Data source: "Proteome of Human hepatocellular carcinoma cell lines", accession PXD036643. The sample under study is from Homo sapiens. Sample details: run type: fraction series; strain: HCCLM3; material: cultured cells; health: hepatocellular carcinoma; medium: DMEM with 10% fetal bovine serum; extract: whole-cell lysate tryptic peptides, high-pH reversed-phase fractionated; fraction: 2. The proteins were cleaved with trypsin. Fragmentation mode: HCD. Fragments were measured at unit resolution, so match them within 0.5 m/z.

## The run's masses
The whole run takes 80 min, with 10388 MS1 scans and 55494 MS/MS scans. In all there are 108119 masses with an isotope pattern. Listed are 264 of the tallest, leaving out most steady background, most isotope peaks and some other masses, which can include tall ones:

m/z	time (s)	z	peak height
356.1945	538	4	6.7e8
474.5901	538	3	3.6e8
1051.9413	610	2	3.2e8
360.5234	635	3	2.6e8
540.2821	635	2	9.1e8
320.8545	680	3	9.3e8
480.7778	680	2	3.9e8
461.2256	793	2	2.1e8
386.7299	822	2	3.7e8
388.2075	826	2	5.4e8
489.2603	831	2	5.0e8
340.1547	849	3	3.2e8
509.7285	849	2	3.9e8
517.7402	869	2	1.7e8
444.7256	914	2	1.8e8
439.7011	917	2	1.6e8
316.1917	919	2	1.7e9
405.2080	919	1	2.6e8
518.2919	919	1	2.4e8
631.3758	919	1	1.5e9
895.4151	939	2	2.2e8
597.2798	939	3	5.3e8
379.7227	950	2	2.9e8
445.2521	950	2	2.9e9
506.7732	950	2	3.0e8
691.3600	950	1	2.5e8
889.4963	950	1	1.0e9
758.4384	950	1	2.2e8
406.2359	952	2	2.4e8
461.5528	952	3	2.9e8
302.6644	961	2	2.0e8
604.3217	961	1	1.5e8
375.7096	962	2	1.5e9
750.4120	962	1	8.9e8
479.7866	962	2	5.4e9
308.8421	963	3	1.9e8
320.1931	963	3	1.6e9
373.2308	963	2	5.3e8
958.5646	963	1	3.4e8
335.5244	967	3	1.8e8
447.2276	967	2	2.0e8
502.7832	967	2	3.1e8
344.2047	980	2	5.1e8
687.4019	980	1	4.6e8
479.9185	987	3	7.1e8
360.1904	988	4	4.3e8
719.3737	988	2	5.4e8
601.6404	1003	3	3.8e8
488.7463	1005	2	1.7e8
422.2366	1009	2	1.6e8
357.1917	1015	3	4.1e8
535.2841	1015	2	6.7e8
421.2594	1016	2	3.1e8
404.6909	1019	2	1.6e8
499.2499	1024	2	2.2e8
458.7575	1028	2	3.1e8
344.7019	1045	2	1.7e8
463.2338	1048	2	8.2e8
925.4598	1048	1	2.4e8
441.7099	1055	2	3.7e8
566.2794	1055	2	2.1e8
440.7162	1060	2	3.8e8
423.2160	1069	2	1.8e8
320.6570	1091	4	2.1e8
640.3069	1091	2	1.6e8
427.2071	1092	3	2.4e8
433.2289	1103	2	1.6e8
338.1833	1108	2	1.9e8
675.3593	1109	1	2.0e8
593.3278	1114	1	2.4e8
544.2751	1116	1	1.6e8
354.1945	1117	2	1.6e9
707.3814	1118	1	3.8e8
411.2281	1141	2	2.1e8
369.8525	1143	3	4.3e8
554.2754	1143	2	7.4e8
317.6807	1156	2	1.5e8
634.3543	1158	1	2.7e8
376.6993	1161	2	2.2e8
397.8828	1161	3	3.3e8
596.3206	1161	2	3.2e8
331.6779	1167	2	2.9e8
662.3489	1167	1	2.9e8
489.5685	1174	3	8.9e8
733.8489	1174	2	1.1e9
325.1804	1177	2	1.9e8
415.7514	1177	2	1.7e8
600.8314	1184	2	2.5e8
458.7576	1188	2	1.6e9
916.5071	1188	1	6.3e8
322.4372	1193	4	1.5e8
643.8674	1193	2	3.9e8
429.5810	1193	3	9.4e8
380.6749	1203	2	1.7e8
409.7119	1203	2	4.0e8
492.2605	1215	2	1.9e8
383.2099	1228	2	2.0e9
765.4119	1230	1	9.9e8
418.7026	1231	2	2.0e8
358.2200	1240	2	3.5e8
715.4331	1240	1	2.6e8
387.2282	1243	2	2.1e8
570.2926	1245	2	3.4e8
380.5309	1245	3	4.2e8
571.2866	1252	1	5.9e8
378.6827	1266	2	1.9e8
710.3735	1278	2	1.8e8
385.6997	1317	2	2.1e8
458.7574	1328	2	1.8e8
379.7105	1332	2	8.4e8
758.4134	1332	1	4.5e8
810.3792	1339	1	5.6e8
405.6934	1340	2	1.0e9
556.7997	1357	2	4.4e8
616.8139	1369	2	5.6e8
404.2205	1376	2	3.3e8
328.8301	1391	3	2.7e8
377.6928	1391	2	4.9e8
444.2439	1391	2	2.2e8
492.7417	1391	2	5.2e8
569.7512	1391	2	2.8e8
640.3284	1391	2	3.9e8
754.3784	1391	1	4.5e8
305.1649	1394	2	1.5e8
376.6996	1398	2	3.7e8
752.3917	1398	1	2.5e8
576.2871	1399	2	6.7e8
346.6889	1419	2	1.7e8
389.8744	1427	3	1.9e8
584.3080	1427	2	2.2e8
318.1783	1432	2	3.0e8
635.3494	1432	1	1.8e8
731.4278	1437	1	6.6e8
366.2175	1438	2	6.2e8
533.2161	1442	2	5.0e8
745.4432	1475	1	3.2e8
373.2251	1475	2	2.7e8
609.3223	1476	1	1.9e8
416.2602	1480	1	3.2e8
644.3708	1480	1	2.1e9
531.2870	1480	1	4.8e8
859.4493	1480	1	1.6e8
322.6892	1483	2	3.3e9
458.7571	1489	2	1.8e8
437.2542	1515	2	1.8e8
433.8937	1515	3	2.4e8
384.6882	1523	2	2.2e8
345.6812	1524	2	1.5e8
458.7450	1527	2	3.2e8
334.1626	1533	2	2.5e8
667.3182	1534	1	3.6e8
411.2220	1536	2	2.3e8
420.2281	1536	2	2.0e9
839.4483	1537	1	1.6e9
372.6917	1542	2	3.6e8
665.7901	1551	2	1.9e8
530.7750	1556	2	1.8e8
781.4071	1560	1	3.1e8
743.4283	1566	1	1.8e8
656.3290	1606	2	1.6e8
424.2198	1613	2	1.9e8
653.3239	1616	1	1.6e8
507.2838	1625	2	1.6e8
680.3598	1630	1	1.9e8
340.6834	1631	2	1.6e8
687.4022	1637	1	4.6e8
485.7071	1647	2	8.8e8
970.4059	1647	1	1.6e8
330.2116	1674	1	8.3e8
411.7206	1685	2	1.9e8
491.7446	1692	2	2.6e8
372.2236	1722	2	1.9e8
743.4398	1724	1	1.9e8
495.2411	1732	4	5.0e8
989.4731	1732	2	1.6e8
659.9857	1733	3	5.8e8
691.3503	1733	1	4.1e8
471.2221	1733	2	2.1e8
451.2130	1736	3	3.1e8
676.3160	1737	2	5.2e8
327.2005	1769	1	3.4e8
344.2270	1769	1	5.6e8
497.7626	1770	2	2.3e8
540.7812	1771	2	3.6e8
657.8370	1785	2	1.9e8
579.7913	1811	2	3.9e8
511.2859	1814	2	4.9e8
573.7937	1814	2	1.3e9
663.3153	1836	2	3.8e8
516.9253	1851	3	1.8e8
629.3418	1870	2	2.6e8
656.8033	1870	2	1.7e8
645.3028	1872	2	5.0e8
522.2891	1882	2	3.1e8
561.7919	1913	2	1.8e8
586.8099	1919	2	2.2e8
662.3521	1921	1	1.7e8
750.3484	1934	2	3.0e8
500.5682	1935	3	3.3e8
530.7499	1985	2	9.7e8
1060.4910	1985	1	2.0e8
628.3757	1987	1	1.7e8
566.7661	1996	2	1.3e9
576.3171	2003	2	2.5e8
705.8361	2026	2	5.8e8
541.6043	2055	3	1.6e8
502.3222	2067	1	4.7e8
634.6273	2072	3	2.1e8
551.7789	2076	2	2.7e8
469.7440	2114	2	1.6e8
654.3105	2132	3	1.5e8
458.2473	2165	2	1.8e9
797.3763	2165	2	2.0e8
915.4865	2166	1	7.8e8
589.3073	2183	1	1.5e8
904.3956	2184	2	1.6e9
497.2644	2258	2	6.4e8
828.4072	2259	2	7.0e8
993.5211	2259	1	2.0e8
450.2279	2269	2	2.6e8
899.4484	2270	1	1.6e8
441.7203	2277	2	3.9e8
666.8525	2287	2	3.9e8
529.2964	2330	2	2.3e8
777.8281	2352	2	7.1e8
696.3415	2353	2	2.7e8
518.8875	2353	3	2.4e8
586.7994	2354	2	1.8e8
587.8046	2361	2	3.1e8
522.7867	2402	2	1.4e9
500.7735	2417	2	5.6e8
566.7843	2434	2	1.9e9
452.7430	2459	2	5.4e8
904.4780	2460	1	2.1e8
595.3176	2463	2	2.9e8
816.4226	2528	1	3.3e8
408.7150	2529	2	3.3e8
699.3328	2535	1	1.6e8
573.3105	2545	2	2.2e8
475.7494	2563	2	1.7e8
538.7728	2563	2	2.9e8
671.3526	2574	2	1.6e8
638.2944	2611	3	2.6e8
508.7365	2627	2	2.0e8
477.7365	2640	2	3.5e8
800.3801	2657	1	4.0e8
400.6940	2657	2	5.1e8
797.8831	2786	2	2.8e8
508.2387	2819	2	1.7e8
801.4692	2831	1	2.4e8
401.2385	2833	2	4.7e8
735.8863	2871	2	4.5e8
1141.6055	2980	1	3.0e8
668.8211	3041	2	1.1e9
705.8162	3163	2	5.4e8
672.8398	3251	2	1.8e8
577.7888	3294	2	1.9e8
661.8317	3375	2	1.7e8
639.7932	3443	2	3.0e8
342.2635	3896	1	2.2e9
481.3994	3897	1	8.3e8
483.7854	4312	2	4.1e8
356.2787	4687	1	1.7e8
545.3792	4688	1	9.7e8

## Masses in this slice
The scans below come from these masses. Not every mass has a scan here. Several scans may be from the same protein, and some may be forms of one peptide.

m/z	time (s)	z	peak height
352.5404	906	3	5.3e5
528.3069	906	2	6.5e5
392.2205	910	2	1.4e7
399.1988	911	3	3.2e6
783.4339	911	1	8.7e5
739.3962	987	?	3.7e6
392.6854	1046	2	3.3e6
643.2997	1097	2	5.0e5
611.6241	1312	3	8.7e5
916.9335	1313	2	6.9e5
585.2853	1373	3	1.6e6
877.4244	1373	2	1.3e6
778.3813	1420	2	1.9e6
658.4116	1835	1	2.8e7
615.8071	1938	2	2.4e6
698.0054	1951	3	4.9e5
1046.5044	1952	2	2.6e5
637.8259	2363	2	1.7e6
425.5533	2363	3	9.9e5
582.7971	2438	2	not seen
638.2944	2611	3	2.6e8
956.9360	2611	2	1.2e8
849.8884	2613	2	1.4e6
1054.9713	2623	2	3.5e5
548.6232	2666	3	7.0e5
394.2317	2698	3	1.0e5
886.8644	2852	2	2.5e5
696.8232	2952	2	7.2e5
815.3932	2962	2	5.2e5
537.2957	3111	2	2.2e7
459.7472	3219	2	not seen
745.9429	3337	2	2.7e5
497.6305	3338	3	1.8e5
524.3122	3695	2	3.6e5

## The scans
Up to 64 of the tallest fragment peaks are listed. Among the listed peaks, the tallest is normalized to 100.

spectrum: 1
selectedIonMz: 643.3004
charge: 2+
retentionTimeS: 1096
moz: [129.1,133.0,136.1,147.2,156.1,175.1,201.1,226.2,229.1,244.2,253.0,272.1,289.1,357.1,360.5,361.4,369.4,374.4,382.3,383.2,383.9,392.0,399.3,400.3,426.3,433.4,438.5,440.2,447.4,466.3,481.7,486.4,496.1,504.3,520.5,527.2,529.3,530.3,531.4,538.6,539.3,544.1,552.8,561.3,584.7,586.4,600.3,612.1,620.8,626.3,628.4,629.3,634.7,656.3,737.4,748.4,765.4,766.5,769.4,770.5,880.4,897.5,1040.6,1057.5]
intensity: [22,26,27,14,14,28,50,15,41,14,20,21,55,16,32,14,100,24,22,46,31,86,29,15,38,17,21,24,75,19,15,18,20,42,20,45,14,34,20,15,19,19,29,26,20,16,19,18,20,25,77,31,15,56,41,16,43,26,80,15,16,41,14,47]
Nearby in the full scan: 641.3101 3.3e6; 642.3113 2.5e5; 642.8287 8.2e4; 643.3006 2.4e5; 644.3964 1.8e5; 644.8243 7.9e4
Peak annotations: 175.1 [y1], 201.1 [a2], 229.1 [b2], 272.1 [y2-17], 289.1 [y2], 426.3 [y3], 527.2 [y4], 529.3 [y8^2], 656.3 [y5], 769.4 [y6], 770.5 [y6 13C], 897.5 [y7], 1057.5 [y8]
Top hit: VEC(+57.02)QLETHNR
How sure: 99%
Could also be: none close
From: Serine/threonine-protein kinase WNK1 (WNK1, Q9H4A3)

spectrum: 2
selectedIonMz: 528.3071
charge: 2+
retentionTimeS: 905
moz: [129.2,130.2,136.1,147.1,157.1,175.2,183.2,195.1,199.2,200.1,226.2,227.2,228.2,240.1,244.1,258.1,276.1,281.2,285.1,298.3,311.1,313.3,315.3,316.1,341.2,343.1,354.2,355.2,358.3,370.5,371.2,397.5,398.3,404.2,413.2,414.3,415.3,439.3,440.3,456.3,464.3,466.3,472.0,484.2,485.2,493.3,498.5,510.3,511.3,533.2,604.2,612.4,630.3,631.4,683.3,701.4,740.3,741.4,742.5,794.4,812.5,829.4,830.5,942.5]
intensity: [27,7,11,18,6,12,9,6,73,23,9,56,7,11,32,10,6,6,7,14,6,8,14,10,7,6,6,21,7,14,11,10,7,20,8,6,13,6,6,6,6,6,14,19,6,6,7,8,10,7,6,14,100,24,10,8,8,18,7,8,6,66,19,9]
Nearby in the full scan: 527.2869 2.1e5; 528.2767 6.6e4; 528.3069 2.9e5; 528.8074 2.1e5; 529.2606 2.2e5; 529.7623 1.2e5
Peak annotations: 129.2 [y1-18], 147.1 [y1], 199.2 [a2], 227.2 [b2], 258.1 [y2-18 or y4-18^2], 276.1 [y2], 281.2 [b3-17], 298.3 [b3], 404.2 [y3], 415.3 [y7^2], 472.0 [y8^2], 533.2 [y4], 630.3 [y5], 631.4 [y5 13C], 741.4 [y6-17], 742.5 [y6-17 13C], 812.5 [y7-17], 829.4 [y7], 830.5 [y7 13C], 942.5 [y8]
Top hit: LLAQPEKEK
How sure: 99%
Could also be: none close
From: Ankyrin repeat- and BTB/POZ domain-containing protein 3 (ABTB3, A6QL63)

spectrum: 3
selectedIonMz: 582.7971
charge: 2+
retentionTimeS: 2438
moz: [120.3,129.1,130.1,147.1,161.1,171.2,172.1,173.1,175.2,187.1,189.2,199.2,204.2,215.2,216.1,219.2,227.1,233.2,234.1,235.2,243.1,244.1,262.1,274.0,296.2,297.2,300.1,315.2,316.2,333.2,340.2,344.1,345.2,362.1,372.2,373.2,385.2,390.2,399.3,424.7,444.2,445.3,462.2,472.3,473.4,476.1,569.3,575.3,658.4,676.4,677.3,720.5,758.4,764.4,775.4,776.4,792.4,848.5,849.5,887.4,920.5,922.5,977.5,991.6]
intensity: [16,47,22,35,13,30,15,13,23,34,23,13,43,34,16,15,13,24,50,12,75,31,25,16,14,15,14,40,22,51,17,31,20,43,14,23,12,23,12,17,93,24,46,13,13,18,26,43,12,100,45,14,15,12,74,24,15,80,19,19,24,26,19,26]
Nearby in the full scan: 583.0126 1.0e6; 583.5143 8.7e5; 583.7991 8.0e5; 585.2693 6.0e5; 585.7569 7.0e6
Peak annotations: 129.1 [b2], 147.1 [y1], 204.2 [y2], 215.2 [a3], 243.1 [b3], 333.2 [y3], 362.1 [a4], 372.2 [b4-18], 373.2 [b4-17], 390.2 [b4], 462.2 [y4], 575.3 [y5], 658.4 [y6-18], 676.4 [y6], 677.3 [y6 13C], 758.4 [y7-17], 775.4 [y7], 776.4 [y7 13C], 922.5 [y8]
Top hit: AGNFVTLEEGK
How sure: 99%
Could also be: none close
From: Nicotinamide phosphoribosyltransferase (NAMPT, P43490)

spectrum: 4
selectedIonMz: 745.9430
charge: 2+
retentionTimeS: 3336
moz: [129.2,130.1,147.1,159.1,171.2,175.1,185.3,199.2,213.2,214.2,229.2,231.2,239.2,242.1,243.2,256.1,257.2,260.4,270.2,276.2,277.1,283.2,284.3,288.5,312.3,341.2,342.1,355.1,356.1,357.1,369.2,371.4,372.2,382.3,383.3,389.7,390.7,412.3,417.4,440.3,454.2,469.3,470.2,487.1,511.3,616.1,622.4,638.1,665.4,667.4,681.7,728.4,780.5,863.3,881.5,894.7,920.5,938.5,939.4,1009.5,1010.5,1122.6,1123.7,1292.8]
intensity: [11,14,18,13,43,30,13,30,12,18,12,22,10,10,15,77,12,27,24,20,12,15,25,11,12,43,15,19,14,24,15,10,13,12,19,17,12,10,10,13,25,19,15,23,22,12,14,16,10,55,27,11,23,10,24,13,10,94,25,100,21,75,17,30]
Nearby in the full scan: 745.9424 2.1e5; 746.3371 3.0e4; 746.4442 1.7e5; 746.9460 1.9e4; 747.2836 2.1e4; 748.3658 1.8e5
Peak annotations: 171.2 [a2], 175.1 [y1], 199.2 [b2], 256.1 [b3], 312.3 [y2], 369.2 [b4], 440.3 [y3], 511.3 [y4], 667.4 [y6], 780.5 [y7], 881.5 [y8 or b10], 920.5 [y9-18], 938.5 [y9], 939.4 [y9 13C], 1009.5 [y10], 1010.5 [y10 13C], 1122.6 [y11], 1123.7 [y11 13C], 1292.8 [y13]
Top hit: VVGLLAGTLGVAQHR
How sure: 99%
Could also be: none close
From: 2-(3-amino-3-carboxypropyl)histidine synthase subunit 2 (DPH2, Q9BQC3)

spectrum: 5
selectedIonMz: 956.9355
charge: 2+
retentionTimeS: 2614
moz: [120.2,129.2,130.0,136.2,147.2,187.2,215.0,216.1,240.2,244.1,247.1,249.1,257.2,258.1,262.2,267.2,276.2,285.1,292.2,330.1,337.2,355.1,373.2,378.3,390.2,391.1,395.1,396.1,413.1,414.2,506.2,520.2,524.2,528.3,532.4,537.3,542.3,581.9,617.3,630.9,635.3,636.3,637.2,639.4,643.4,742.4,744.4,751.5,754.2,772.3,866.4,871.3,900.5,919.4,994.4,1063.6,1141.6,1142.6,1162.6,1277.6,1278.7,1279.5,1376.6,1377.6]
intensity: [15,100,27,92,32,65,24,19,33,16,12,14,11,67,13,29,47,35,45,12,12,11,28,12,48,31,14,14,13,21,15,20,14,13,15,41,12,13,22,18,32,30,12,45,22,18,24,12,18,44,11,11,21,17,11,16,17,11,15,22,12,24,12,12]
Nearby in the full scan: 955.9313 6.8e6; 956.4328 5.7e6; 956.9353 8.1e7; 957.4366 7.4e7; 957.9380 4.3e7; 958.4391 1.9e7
Peak annotations: 120.2 [immonium F], 136.2 [immonium Y], 147.2 [y1], 187.2 [a2], 215.0 [b2], 258.1 [y2-18], 276.2 [y2], 373.2 [y3-17], 378.3 [b3], 390.2 [y3], 506.2 [b4], 520.2 [y4-17], 524.2 [b8^2], 537.3 [y4], 581.9 [b9^2], 617.3 [b5-18], 635.3 [b5], 636.3 [y5], 637.2 [y5 13C], 639.4 [b10^2], 744.4 [a6], 751.5 [y6], 772.3 [b6], 866.4 [y7], 919.4 [b7], 994.4 [y8], 1141.6 [y9], 1142.6 [y9 13C], 1162.6 [b9], 1277.6 [b10], 1376.6 [b11], 1377.6 [b11 13C]
Top hit: DVYKEHFQDDVFNEK
How sure: 99%
Could also be: none close
From: Nicotinamide phosphoribosyltransferase (NAMPT, P43490)

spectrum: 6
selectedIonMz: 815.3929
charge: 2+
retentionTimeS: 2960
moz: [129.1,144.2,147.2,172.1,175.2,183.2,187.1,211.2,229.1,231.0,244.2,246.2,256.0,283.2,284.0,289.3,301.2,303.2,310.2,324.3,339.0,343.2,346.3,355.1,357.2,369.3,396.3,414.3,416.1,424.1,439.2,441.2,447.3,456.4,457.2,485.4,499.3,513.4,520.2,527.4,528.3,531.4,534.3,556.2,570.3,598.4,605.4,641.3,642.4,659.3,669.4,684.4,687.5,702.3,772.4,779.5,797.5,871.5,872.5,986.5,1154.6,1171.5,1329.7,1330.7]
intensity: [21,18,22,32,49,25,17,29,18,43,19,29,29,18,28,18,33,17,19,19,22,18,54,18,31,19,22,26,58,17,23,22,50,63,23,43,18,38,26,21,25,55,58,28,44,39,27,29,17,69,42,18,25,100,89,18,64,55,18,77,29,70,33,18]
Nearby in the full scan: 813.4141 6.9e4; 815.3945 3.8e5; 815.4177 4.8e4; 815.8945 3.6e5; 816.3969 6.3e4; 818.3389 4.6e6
Peak annotations: 144.2 [a2], 172.1 [b2], 175.2 [y1], 283.2 [b3-18], 284.0 [b3-17], 301.2 [b3], 303.2 [y2], 416.1 [y3], 441.2 [b5-18], 499.3 [b6-17], 531.4 [y4], 641.3 [y5-18], 659.3 [y5], 772.4 [y6], 871.5 [y7], 872.5 [y7 13C], 986.5 [y8], 1154.6 [y10-17], 1171.5 [y10], 1329.7 [y12], 1330.7 [y12 13C]
Top hit: NGEGTGQDVLQDLQR
How sure: 99%
Could also be: none close
From: Ankyrin repeat- and BTB/POZ domain-containing protein 3 (ABTB3, A6QL63)

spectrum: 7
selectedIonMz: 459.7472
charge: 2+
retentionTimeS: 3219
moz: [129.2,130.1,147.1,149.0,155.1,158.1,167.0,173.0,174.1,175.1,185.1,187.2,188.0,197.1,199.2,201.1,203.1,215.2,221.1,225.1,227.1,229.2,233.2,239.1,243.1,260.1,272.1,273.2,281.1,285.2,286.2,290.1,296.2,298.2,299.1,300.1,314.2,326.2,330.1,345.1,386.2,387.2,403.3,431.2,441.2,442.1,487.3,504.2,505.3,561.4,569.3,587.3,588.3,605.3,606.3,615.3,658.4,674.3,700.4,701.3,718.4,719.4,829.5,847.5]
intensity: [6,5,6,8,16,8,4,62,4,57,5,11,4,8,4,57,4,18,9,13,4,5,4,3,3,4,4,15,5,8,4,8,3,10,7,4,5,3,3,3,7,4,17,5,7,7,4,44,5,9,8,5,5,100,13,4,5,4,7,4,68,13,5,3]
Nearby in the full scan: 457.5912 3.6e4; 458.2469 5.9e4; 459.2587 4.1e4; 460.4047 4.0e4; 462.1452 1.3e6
Peak annotations: 158.1 [y1-17], 173.0 [a2], 175.1 [y1], 201.1 [b2], 272.1 [y2-18], 273.2 [y2-17], 290.1 [y2], 296.2 [b3-18], 314.2 [b3], 386.2 [y3-17], 403.3 [y3], 487.3 [y4-17], 504.2 [y4], 505.3 [y4 13C], 587.3 [y5-18], 605.3 [y5], 606.3 [y5 13C], 700.4 [y6-18], 718.4 [y6], 719.4 [y6 13C], 829.5 [y7-18], 847.5 [y7]
Top hit: AEITTLDR
How sure: 99%
Could also be: none close
From: Endoplasmic reticulum resident protein 44 (ERP44, Q9BS26)

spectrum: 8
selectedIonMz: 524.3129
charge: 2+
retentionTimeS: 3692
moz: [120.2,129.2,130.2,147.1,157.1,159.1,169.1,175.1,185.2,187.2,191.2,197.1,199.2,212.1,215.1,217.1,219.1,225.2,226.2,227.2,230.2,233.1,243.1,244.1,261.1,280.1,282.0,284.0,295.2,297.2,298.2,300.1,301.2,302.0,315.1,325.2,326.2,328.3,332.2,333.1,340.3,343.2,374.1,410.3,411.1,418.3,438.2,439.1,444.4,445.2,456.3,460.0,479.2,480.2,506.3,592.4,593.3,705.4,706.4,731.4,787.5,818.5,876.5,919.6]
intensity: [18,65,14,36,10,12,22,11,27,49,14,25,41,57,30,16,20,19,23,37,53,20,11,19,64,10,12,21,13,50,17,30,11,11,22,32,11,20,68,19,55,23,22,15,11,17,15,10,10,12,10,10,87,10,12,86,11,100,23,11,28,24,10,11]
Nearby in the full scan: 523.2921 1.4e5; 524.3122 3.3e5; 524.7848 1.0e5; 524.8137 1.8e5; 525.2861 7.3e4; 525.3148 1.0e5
Peak annotations: 129.2 [b2 or y1-18], 147.1 [y1], 212.1 [b3-18], 230.2 [b3], 243.1 [y2-18], 244.1 [y2-17], 261.1 [y2], 315.1 [y3-17 or a4], 325.2 [b4-18], 332.2 [y3], 343.2 [b4], 438.2 [b5-18], 456.3 [b5], 479.2 [y4], 480.2 [y4 13C], 592.4 [y5], 593.3 [y5 13C], 705.4 [y6], 706.4 [y6 13C], 787.5 [b8], 818.5 [y7], 919.6 [y8]
Top hit: GATLLIFANK
How sure: 99%
Could also be: none close
From: ADP-ribosylation factor-like protein 2 (ARL2, P36404)

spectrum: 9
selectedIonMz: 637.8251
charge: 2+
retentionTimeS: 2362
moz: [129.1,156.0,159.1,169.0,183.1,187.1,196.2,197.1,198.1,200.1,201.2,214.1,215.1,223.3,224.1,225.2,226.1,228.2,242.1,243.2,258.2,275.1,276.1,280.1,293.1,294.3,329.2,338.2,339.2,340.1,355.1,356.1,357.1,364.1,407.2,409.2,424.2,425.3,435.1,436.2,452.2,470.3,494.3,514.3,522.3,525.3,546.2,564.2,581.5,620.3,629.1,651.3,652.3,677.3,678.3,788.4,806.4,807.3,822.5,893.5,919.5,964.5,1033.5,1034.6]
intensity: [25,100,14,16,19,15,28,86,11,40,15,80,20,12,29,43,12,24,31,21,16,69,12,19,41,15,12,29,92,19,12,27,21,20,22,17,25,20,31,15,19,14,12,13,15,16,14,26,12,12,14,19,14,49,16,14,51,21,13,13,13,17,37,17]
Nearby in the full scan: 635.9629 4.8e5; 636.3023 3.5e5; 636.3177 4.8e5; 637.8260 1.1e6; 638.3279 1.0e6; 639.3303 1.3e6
Peak annotations: 156.0 [y1], 214.1 [a2], 224.1 [b2-18], 225.2 [b2-17], 242.1 [b2], 275.1 [y2-18], 293.1 [y2], 338.2 [b3-18], 339.2 [b3-17 or y6^2], 356.1 [b3], 364.1 [y3], 435.1 [y4], 452.2 [b4-17], 546.2 [y5-18], 564.2 [y5], 629.1 [prec-18^2], 677.3 [y6], 678.3 [y6 13C], 806.4 [y7], 807.3 [y7 13C], 822.5 [b7-18], 893.5 [b8-18], 919.5 [y8], 964.5 [b9-18], 1033.5 [y9], 1034.6 [y9 13C]
Top hit: QLNIELEAAHH
How sure: 99%
Could also be: none close
From: Nicotinamide phosphoribosyltransferase (NAMPT, P43490)

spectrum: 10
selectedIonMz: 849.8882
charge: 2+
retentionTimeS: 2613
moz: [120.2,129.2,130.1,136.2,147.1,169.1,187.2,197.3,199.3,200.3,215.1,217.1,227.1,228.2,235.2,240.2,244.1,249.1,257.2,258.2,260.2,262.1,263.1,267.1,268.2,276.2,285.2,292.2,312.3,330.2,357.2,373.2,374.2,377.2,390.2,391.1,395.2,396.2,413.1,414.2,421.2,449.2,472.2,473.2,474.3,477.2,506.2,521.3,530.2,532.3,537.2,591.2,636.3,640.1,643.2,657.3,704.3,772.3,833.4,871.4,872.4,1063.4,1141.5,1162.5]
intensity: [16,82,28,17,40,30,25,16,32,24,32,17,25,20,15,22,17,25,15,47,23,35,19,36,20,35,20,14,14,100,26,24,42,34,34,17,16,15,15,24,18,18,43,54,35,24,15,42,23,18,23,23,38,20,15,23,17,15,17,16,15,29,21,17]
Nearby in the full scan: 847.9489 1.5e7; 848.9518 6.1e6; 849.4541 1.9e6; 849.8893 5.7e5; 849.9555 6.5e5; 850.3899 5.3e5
Relative to scan 5, this peptide measures about 214.09 Da lighter. The two peak together, so the shorter may have broken off the longer in the ion source. Recurring here: that scan's y1, y2, y3, y4, y5 and y9. Shifted by that mass, divided by the ion's charge: that scan's b4 to 292.2 (b2 here), b5 to 421.2 (b3 here), b10 to 1063.4 (b8 here), b10^2 to 532.3 (b8^2 here), b11 to 1162.5 (b9 here).
Peak annotations: 120.2 [immonium F], 129.2 [y1-18], 147.1 [y1], 258.2 [y2-18], 276.2 [y2], 292.2 [b2], 373.2 [y3-17], 390.2 [y3], 421.2 [b3], 530.2 [a4], 532.3 [b8^2], 537.2 [y4], 636.3 [y5], 704.3 [y11^2], 833.4 [b6], 1063.4 [b8], 1141.5 [y9], 1162.5 [b9]
Top hit: YKEHFQDDVFNEK
How sure: 99%
Could also be: none close
From: Nicotinamide phosphoribosyltransferase (NAMPT, P43490)

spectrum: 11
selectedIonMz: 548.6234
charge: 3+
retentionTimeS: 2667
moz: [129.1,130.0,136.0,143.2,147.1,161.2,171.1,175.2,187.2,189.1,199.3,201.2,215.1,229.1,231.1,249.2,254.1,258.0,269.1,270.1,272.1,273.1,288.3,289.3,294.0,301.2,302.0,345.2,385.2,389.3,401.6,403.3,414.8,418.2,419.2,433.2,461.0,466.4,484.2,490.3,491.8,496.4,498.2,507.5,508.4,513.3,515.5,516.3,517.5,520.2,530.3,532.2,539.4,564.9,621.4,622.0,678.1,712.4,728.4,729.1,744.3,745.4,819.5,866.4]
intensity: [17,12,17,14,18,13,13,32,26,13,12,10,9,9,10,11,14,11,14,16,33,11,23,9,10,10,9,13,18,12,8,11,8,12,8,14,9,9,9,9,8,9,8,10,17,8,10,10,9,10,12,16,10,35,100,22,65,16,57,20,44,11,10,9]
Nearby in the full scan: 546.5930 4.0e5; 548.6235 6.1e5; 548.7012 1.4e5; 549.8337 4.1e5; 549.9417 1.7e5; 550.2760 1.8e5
Peak annotations: 161.2 [a2], 171.1 [b2-18], 175.2 [y1], 189.1 [b2], 272.1 [b3-18 or y2-18], 385.2 [b4-18 or y3-18], 403.3 [y3 or b4], 498.2 [b5-18], 508.4 [y8^2], 532.2 [y4], 564.9 [y9^2], 621.4 [y10^2 or b11^2], 678.1 [y11^2 or b12^2], 728.4 [y12^2], 744.3 [y6], 745.4 [y6 13C]
Top hit: STTIIIRDPDELDR
How sure: 99%
Could also be: none close
From: Integrin beta-4 (ITGB4, P16144)

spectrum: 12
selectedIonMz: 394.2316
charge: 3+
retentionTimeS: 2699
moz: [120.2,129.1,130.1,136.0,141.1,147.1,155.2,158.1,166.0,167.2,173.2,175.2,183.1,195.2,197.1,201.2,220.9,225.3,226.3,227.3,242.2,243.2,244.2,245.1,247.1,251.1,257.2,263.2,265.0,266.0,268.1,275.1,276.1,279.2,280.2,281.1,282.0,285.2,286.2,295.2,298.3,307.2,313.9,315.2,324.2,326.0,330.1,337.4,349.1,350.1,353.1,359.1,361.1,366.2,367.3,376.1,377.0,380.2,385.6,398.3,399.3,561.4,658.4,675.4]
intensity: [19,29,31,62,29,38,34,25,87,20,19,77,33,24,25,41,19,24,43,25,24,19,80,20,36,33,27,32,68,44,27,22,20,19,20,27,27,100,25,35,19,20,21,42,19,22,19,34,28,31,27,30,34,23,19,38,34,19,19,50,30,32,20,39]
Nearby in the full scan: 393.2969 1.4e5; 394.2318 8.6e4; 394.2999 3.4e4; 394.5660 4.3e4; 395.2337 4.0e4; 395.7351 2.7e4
Peak annotations: none
Top hit: none found

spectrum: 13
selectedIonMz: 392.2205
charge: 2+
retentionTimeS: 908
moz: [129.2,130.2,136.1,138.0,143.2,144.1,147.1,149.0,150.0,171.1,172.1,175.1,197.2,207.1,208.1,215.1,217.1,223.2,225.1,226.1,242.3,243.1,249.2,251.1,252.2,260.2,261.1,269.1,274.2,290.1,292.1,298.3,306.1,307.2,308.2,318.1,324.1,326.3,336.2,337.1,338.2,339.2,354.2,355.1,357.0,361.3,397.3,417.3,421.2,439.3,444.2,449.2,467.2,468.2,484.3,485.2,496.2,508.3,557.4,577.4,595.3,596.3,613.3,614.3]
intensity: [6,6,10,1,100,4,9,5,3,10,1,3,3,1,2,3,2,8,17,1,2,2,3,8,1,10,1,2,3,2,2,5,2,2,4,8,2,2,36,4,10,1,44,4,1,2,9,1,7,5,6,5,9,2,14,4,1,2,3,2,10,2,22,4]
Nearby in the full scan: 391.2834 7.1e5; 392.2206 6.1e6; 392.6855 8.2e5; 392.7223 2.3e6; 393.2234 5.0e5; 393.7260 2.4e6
Peak annotations: 129.2 [y1-18], 130.2 [y1-17], 143.2 [a2], 147.1 [y1], 171.1 [b2], 260.2 [y2], 397.3 [y3], 467.2 [y4-17], 468.2 [y4-17 13C], 484.3 [y4], 485.2 [y4 13C], 595.3 [y5-18], 613.3 [y5], 614.3 [y5 13C]
Top hit: GLESHIK
How sure: 95%
Could also be: none close
From: Protein Njmu-R1 (C17orf75, Q9HAS0)

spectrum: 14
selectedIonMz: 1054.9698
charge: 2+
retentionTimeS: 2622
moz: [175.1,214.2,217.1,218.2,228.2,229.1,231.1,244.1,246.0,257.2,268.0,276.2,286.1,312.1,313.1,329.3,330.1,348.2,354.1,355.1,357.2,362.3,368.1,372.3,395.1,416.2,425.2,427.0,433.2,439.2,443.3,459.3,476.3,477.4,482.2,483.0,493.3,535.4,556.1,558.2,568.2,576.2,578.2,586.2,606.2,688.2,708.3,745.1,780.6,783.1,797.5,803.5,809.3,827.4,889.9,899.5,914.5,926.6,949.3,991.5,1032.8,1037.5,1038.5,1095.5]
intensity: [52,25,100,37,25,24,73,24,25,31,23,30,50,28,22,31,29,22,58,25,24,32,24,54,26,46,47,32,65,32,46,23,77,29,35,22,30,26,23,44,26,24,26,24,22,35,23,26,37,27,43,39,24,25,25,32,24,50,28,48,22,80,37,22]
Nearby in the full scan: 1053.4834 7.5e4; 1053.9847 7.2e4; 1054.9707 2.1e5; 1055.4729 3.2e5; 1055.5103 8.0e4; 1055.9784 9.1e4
Peak annotations: 217.1 [b2], 257.2 [y2-18], 362.3 [y3], 416.2 [a4], 459.3 [y4-17], 476.3 [y4], 477.4 [y4 13C], 803.5 [y7], 914.5 [y8-17]
Top hit: SELNMESNSDAQDLVNSQK
How sure: 90%
Could also be: none close
From: FYVE, RhoGEF and PH domain-containing protein 6 (FGD6, Q6ZV73)

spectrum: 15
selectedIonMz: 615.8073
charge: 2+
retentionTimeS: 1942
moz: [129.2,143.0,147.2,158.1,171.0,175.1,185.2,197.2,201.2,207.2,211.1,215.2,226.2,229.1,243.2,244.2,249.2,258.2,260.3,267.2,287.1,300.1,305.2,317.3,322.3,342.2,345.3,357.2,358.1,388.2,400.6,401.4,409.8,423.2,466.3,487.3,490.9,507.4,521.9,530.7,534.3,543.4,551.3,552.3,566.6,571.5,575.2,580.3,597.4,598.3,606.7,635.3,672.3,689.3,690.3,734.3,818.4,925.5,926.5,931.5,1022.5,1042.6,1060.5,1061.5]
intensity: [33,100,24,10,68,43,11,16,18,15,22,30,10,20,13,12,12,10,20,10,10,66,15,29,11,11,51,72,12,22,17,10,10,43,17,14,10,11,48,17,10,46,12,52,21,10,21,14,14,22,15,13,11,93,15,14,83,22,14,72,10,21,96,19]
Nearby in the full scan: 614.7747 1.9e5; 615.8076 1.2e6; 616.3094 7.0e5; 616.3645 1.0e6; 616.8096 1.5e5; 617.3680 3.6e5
Peak annotations: 143.0 [a2], 158.1 [y1-17], 171.0 [b2], 175.1 [y1], 300.1 [b3], 305.2 [y2-17], 322.3 [y2], 345.3 [y5^2], 409.8 [y6^2], 423.2 [y3], 466.3 [y7^2], 530.7 [y8^2], 534.3 [y4-18], 552.3 [y4], 580.3 [y9^2], 606.7 [prec-18^2], 672.3 [y5-17], 689.3 [y5], 690.3 [y5 13C], 818.4 [y6], 931.5 [y7], 1060.5 [y8], 1061.5 [y8 13C]
Top hit: AVELEHETFR
How sure: 99%
Could also be: none close
From: ATP-dependent DNA helicase Q5 (RECQL5, O94762)

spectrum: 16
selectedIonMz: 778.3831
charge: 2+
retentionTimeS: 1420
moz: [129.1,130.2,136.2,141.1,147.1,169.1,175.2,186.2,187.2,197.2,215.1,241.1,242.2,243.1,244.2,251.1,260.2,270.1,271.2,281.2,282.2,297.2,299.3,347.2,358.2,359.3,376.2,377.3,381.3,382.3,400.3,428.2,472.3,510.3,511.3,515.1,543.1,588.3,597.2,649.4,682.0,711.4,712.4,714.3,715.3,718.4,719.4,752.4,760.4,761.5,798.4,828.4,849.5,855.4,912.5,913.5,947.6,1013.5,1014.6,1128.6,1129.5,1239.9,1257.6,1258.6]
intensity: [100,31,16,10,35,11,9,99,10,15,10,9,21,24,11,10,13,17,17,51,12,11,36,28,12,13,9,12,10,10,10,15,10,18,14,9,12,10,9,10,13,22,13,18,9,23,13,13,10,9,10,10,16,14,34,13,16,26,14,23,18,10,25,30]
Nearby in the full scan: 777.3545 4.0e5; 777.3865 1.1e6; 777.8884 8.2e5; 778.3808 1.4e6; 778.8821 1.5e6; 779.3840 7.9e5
Peak annotations: 129.1 [y1-18], 136.2 [immonium Y], 147.1 [y1], 169.1 [b2-17], 186.2 [b2], 242.2 [y2-18], 260.2 [y2], 281.2 [b3-18], 299.3 [b3], 347.2 [y3], 400.3 [a4], 428.2 [b4 or y9^2], 510.3 [y4], 711.4 [y7], 798.4 [y8], 828.4 [b9-17], 855.4 [y9], 912.5 [y10], 913.5 [y10 13C], 1013.5 [y11], 1014.6 [y11 13C], 1128.6 [y12], 1129.5 [y12 13C], 1257.6 [y13]
Top hit: GKIEDTGGSGGSYSIK
How sure: 99%
Could also be: none close
From: Beclin-1 (BECN1, Q14457)

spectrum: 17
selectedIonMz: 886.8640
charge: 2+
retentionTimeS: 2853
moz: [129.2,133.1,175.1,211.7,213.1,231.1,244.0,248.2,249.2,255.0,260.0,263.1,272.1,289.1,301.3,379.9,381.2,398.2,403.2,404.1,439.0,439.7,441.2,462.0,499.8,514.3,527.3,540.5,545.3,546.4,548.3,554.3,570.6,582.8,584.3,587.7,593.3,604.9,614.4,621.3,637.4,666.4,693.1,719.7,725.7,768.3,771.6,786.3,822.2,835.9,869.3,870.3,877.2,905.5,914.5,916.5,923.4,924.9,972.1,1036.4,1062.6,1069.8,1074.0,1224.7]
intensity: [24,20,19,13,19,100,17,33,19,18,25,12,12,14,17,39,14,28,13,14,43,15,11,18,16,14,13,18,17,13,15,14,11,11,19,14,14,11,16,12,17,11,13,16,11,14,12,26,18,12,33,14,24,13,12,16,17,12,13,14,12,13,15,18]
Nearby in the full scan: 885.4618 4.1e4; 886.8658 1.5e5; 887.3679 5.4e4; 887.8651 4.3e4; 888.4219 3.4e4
Peak annotations: 231.1 [y2-17], 248.2 [y2], 301.3 [b3], 768.3 [y6-18], 786.3 [y6], 923.4 [y7], 1036.4 [y8]
Top hit: GDQC(+57.02)EFLHEYDMTK
How sure: 90%
Could also be: none close
From: Cleavage and polyadenylation specificity factor subunit 4 (CPSF4, O95639)

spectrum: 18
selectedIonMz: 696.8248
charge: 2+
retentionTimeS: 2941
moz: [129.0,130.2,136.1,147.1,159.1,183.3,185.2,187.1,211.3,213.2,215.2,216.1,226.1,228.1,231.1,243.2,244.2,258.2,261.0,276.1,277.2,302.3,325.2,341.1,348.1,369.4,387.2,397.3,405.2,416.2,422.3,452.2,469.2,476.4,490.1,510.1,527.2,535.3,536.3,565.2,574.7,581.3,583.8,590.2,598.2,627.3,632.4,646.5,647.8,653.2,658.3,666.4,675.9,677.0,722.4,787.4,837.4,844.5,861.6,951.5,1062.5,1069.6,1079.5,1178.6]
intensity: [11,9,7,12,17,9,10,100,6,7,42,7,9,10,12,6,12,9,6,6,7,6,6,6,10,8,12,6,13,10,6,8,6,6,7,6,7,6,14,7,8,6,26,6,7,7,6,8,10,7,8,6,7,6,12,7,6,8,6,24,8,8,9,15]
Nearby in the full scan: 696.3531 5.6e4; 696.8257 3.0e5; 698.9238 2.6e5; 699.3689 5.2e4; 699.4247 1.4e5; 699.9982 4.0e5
Peak annotations: 147.1 [y1], 159.1 [immonium W], 187.1 [a2], 215.2 [b2], 258.2 [y2-18], 276.1 [y2], 387.2 [y3-18], 405.2 [y3], 476.4 [y7^2], 536.3 [y4], 646.5 [y10^2], 722.4 [y5], 837.4 [y6], 951.5 [y7], 1062.5 [y8-17], 1079.5 [y8], 1178.6 [y9]
Top hit: TLVQNDWMEEK
How sure: 99%
Could also be: none close
From: ATP-dependent DNA helicase Q5 (RECQL5, O94762)

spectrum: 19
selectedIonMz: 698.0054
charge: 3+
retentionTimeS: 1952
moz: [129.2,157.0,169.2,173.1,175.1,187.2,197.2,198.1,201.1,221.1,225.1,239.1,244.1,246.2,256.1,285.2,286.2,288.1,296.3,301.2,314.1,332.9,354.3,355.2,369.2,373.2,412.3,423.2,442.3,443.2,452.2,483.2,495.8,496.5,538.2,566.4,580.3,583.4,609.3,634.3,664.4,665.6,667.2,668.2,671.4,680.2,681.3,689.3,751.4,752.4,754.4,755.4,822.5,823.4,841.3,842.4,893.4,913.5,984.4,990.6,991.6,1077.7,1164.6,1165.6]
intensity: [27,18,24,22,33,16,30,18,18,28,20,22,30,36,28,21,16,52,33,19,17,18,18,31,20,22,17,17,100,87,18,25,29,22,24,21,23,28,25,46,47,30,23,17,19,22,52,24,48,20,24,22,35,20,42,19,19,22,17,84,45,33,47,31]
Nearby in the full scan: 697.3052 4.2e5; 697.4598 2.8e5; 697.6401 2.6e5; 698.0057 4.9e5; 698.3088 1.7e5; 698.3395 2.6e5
Peak annotations: 173.1 [b2], 175.1 [y1], 187.2 [y3^2], 288.1 [b3], 332.9 [y6^2], 355.2 [y3-18], 373.2 [y3 or a4], 495.8 [y10^2], 664.4 [y6], 671.4 [b15^2], 751.4 [y7], 752.4 [y7 13C], 754.4 [b17-18^2 or b8-18], 822.5 [y8], 823.4 [y8 13C], 893.4 [y9], 990.6 [y10], 991.6 [y10 13C], 1077.7 [y11], 1164.6 [y12], 1165.6 [y12 13C]
Top hit: GDDLGAQDGVSSPAASPGHVVR
How sure: 99%
Could also be: none close
From: Cerebellar degeneration-related protein 2-like (CDR2L, Q86X02)

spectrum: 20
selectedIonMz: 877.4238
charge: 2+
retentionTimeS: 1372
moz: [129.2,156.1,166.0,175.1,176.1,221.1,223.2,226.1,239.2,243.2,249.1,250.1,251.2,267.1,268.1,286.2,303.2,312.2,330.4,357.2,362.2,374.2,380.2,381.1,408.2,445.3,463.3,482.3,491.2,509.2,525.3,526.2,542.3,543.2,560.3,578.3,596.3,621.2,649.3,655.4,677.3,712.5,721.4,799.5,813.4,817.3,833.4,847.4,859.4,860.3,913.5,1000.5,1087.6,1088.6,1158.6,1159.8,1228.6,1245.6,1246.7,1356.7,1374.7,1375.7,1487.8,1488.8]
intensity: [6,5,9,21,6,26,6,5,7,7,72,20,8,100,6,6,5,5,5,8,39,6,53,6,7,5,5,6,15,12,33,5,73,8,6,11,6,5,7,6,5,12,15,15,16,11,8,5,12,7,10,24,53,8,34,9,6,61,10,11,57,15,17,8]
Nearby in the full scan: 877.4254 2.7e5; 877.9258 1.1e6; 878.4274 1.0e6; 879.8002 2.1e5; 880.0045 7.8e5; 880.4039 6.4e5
Peak annotations: 175.1 [y1], 239.2 [a2], 249.1 [b2-18], 267.1 [b2], 286.2 [y2-17], 303.2 [y2], 357.2 [y3-17], 362.2 [b3-18], 374.2 [y3], 380.2 [b3], 381.1 [b3 13C], 445.3 [y4], 491.2 [b4-18], 509.2 [b4], 525.3 [y5-17], 526.2 [y5-17 13C], 542.3 [y5], 543.2 [y5 13C], 578.3 [b5-18], 596.3 [b5], 649.3 [b6-18], 655.4 [y6], 712.5 [y7], 799.5 [y8], 813.4 [a8 or y16^2], 913.5 [y9], 1000.5 [y10], 1087.6 [y11], 1088.6 [y11 13C], 1158.6 [y12], 1228.6 [y13-17], 1245.6 [y13], 1246.7 [y13 13C], 1356.7 [y14-18], 1374.7 [y14], 1375.7 [y14 13C], 1487.8 [y15], 1488.8 [y15 13C]
Top hit: EHLESASSNSGIPAAQR
How sure: 99%
Could also be: none close
From: Isoform 2 of C2 domain-containing protein 5 (C2CD5, Q86YS7-2) (or a close relative)

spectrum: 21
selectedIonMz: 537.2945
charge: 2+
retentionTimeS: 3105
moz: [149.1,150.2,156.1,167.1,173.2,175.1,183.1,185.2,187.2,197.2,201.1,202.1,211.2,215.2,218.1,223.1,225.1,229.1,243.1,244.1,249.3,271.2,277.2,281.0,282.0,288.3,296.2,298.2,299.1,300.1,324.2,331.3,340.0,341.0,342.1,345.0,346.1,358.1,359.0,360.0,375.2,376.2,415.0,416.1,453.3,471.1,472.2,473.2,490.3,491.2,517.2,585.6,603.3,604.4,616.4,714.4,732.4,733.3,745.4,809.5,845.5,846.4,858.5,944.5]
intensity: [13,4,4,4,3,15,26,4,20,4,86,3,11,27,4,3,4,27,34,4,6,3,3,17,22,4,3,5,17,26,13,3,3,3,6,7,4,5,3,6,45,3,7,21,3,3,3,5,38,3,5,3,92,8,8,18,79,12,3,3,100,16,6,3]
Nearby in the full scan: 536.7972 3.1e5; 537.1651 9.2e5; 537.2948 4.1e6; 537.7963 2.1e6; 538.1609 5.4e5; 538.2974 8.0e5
Peak annotations: 175.1 [y1], 201.1 [a2], 211.2 [b2-18], 229.1 [b2], 271.2 [y2-17], 288.3 [y2], 324.2 [b3-18], 342.1 [b3], 375.2 [y3], 376.2 [y3 13C], 453.3 [b4-18], 473.2 [y4-17], 490.3 [y4], 491.2 [y4 13C], 603.3 [y5], 604.4 [y5 13C], 714.4 [y6-18], 732.4 [y6], 733.3 [y6 13C], 845.5 [y7], 846.4 [y7 13C], 944.5 [y8]
Top hit: EVLELDSIR
How sure: 99%
Could also be: none close
From: ADP-ribosylation factor-like protein 2 (ARL2, P36404)

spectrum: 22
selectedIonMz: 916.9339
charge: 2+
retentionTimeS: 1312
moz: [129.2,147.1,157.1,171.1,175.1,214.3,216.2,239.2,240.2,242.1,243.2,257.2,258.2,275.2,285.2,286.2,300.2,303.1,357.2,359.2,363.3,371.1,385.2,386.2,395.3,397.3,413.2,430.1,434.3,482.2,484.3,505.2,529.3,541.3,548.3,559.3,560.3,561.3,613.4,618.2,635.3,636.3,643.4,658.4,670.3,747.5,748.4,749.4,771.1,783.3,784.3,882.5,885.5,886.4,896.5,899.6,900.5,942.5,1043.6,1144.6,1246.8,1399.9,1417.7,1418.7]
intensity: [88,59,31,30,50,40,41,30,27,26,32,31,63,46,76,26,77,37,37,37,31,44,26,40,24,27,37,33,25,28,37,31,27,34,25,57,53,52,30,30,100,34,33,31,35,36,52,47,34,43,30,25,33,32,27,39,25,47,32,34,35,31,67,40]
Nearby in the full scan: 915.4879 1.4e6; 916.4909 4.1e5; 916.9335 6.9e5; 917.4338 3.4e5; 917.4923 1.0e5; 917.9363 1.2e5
Peak annotations: 147.1 [y1 or a2], 157.1 [b2-18], 175.1 [b2], 257.2 [y2-18], 275.2 [y2], 285.2 [b3-18], 303.1 [b3], 548.3 [y5], 618.2 [y6-17], 635.3 [y6], 636.3 [y6 13C], 748.4 [y7], 885.5 [y8], 942.5 [y9], 1043.6 [y10], 1144.6 [y11], 1417.7 [y14], 1418.7 [y14 13C]
Top hit: SSQLGDTTTGHLSSGEQK
How sure: 99%
Could also be: none close
From: FYVE, RhoGEF and PH domain-containing protein 6 (FGD6, Q6ZV73)

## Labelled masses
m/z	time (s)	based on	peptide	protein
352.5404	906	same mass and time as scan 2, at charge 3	LLAQPEKEK	ABTB3
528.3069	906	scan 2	LLAQPEKEK	ABTB3
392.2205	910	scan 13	GLESHIK	C17orf75
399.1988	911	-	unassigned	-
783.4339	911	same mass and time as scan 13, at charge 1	GLESHIK	C17orf75
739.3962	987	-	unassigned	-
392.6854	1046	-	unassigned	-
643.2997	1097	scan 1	VEC(+57.02)QLETHNR	WNK1
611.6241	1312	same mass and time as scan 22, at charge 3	SSQLGDTTTGHLSSGEQK	FGD6
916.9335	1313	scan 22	SSQLGDTTTGHLSSGEQK	FGD6
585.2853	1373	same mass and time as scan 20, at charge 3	EHLESASSNSGIPAAQR	C2CD5 (or a close relative)
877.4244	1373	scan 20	EHLESASSNSGIPAAQR	C2CD5 (or a close relative)
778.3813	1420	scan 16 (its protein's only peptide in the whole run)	GKIEDTGGSGGSYSIK	BECN1 (rests on one peptide)
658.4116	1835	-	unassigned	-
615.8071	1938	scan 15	AVELEHETFR	RECQL5
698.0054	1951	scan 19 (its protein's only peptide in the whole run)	GDDLGAQDGVSSPAASPGHVVR	CDR2L (rests on one peptide)
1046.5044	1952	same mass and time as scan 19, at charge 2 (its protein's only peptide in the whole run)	GDDLGAQDGVSSPAASPGHVVR	CDR2L (rests on one peptide)
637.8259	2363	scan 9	QLNIELEAAHH	NAMPT
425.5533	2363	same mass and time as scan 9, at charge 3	QLNIELEAAHH	NAMPT
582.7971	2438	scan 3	AGNFVTLEEGK	NAMPT
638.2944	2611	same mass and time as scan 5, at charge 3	DVYKEHFQDDVFNEK	NAMPT
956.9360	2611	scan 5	DVYKEHFQDDVFNEK	NAMPT
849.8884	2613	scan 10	YKEHFQDDVFNEK	NAMPT
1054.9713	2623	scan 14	SELNMESNSDAQDLVNSQK	FGD6
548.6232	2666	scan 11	STTIIIRDPDELDR	ITGB4
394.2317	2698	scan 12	unassigned	-
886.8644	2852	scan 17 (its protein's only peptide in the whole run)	GDQC(+57.02)EFLHEYDMTK	CPSF4 (rests on one peptide)
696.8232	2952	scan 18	TLVQNDWMEEK	RECQL5
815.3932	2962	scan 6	NGEGTGQDVLQDLQR	ABTB3
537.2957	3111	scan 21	EVLELDSIR	ARL2
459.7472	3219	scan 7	AEITTLDR	ERP44
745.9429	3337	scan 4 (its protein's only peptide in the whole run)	VVGLLAGTLGVAQHR	DPH2 (rests on one peptide)
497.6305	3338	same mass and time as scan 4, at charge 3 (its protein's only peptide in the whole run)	VVGLLAGTLGVAQHR	DPH2 (rests on one peptide)
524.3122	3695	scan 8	GATLLIFANK	ARL2

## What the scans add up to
- Scans 2 and 6: 2 peptides of Ankyrin repeat- and BTB/POZ domain-containing protein 3 (ABTB3, A6QL63). These scans cover residues 750-758 and 1071-1085 of its 1104 residues.
- Scans 3, 5, 9 and 10: 4 peptides of Nicotinamide phosphoribosyltransferase (NAMPT, P43490). These scans cover residues 85-99, 437-447 and 481-491 of its 491 residues.
- Scans 8 and 21: 2 peptides of ADP-ribosylation factor-like protein 2 (ARL2, P36404). These scans cover residues 117-126 and 140-148 of its 184 residues.
- Scans 14 and 22: 2 peptides of FYVE, RhoGEF and PH domain-containing protein 6 (FGD6, Q6ZV73). These scans cover residues 384-402 and 651-668 of its 1430 residues.
- Scans 15 and 18: 2 peptides of ATP-dependent DNA helicase Q5 (RECQL5, O94762). These scans cover residues 299-309 and 580-589 of its 991 residues.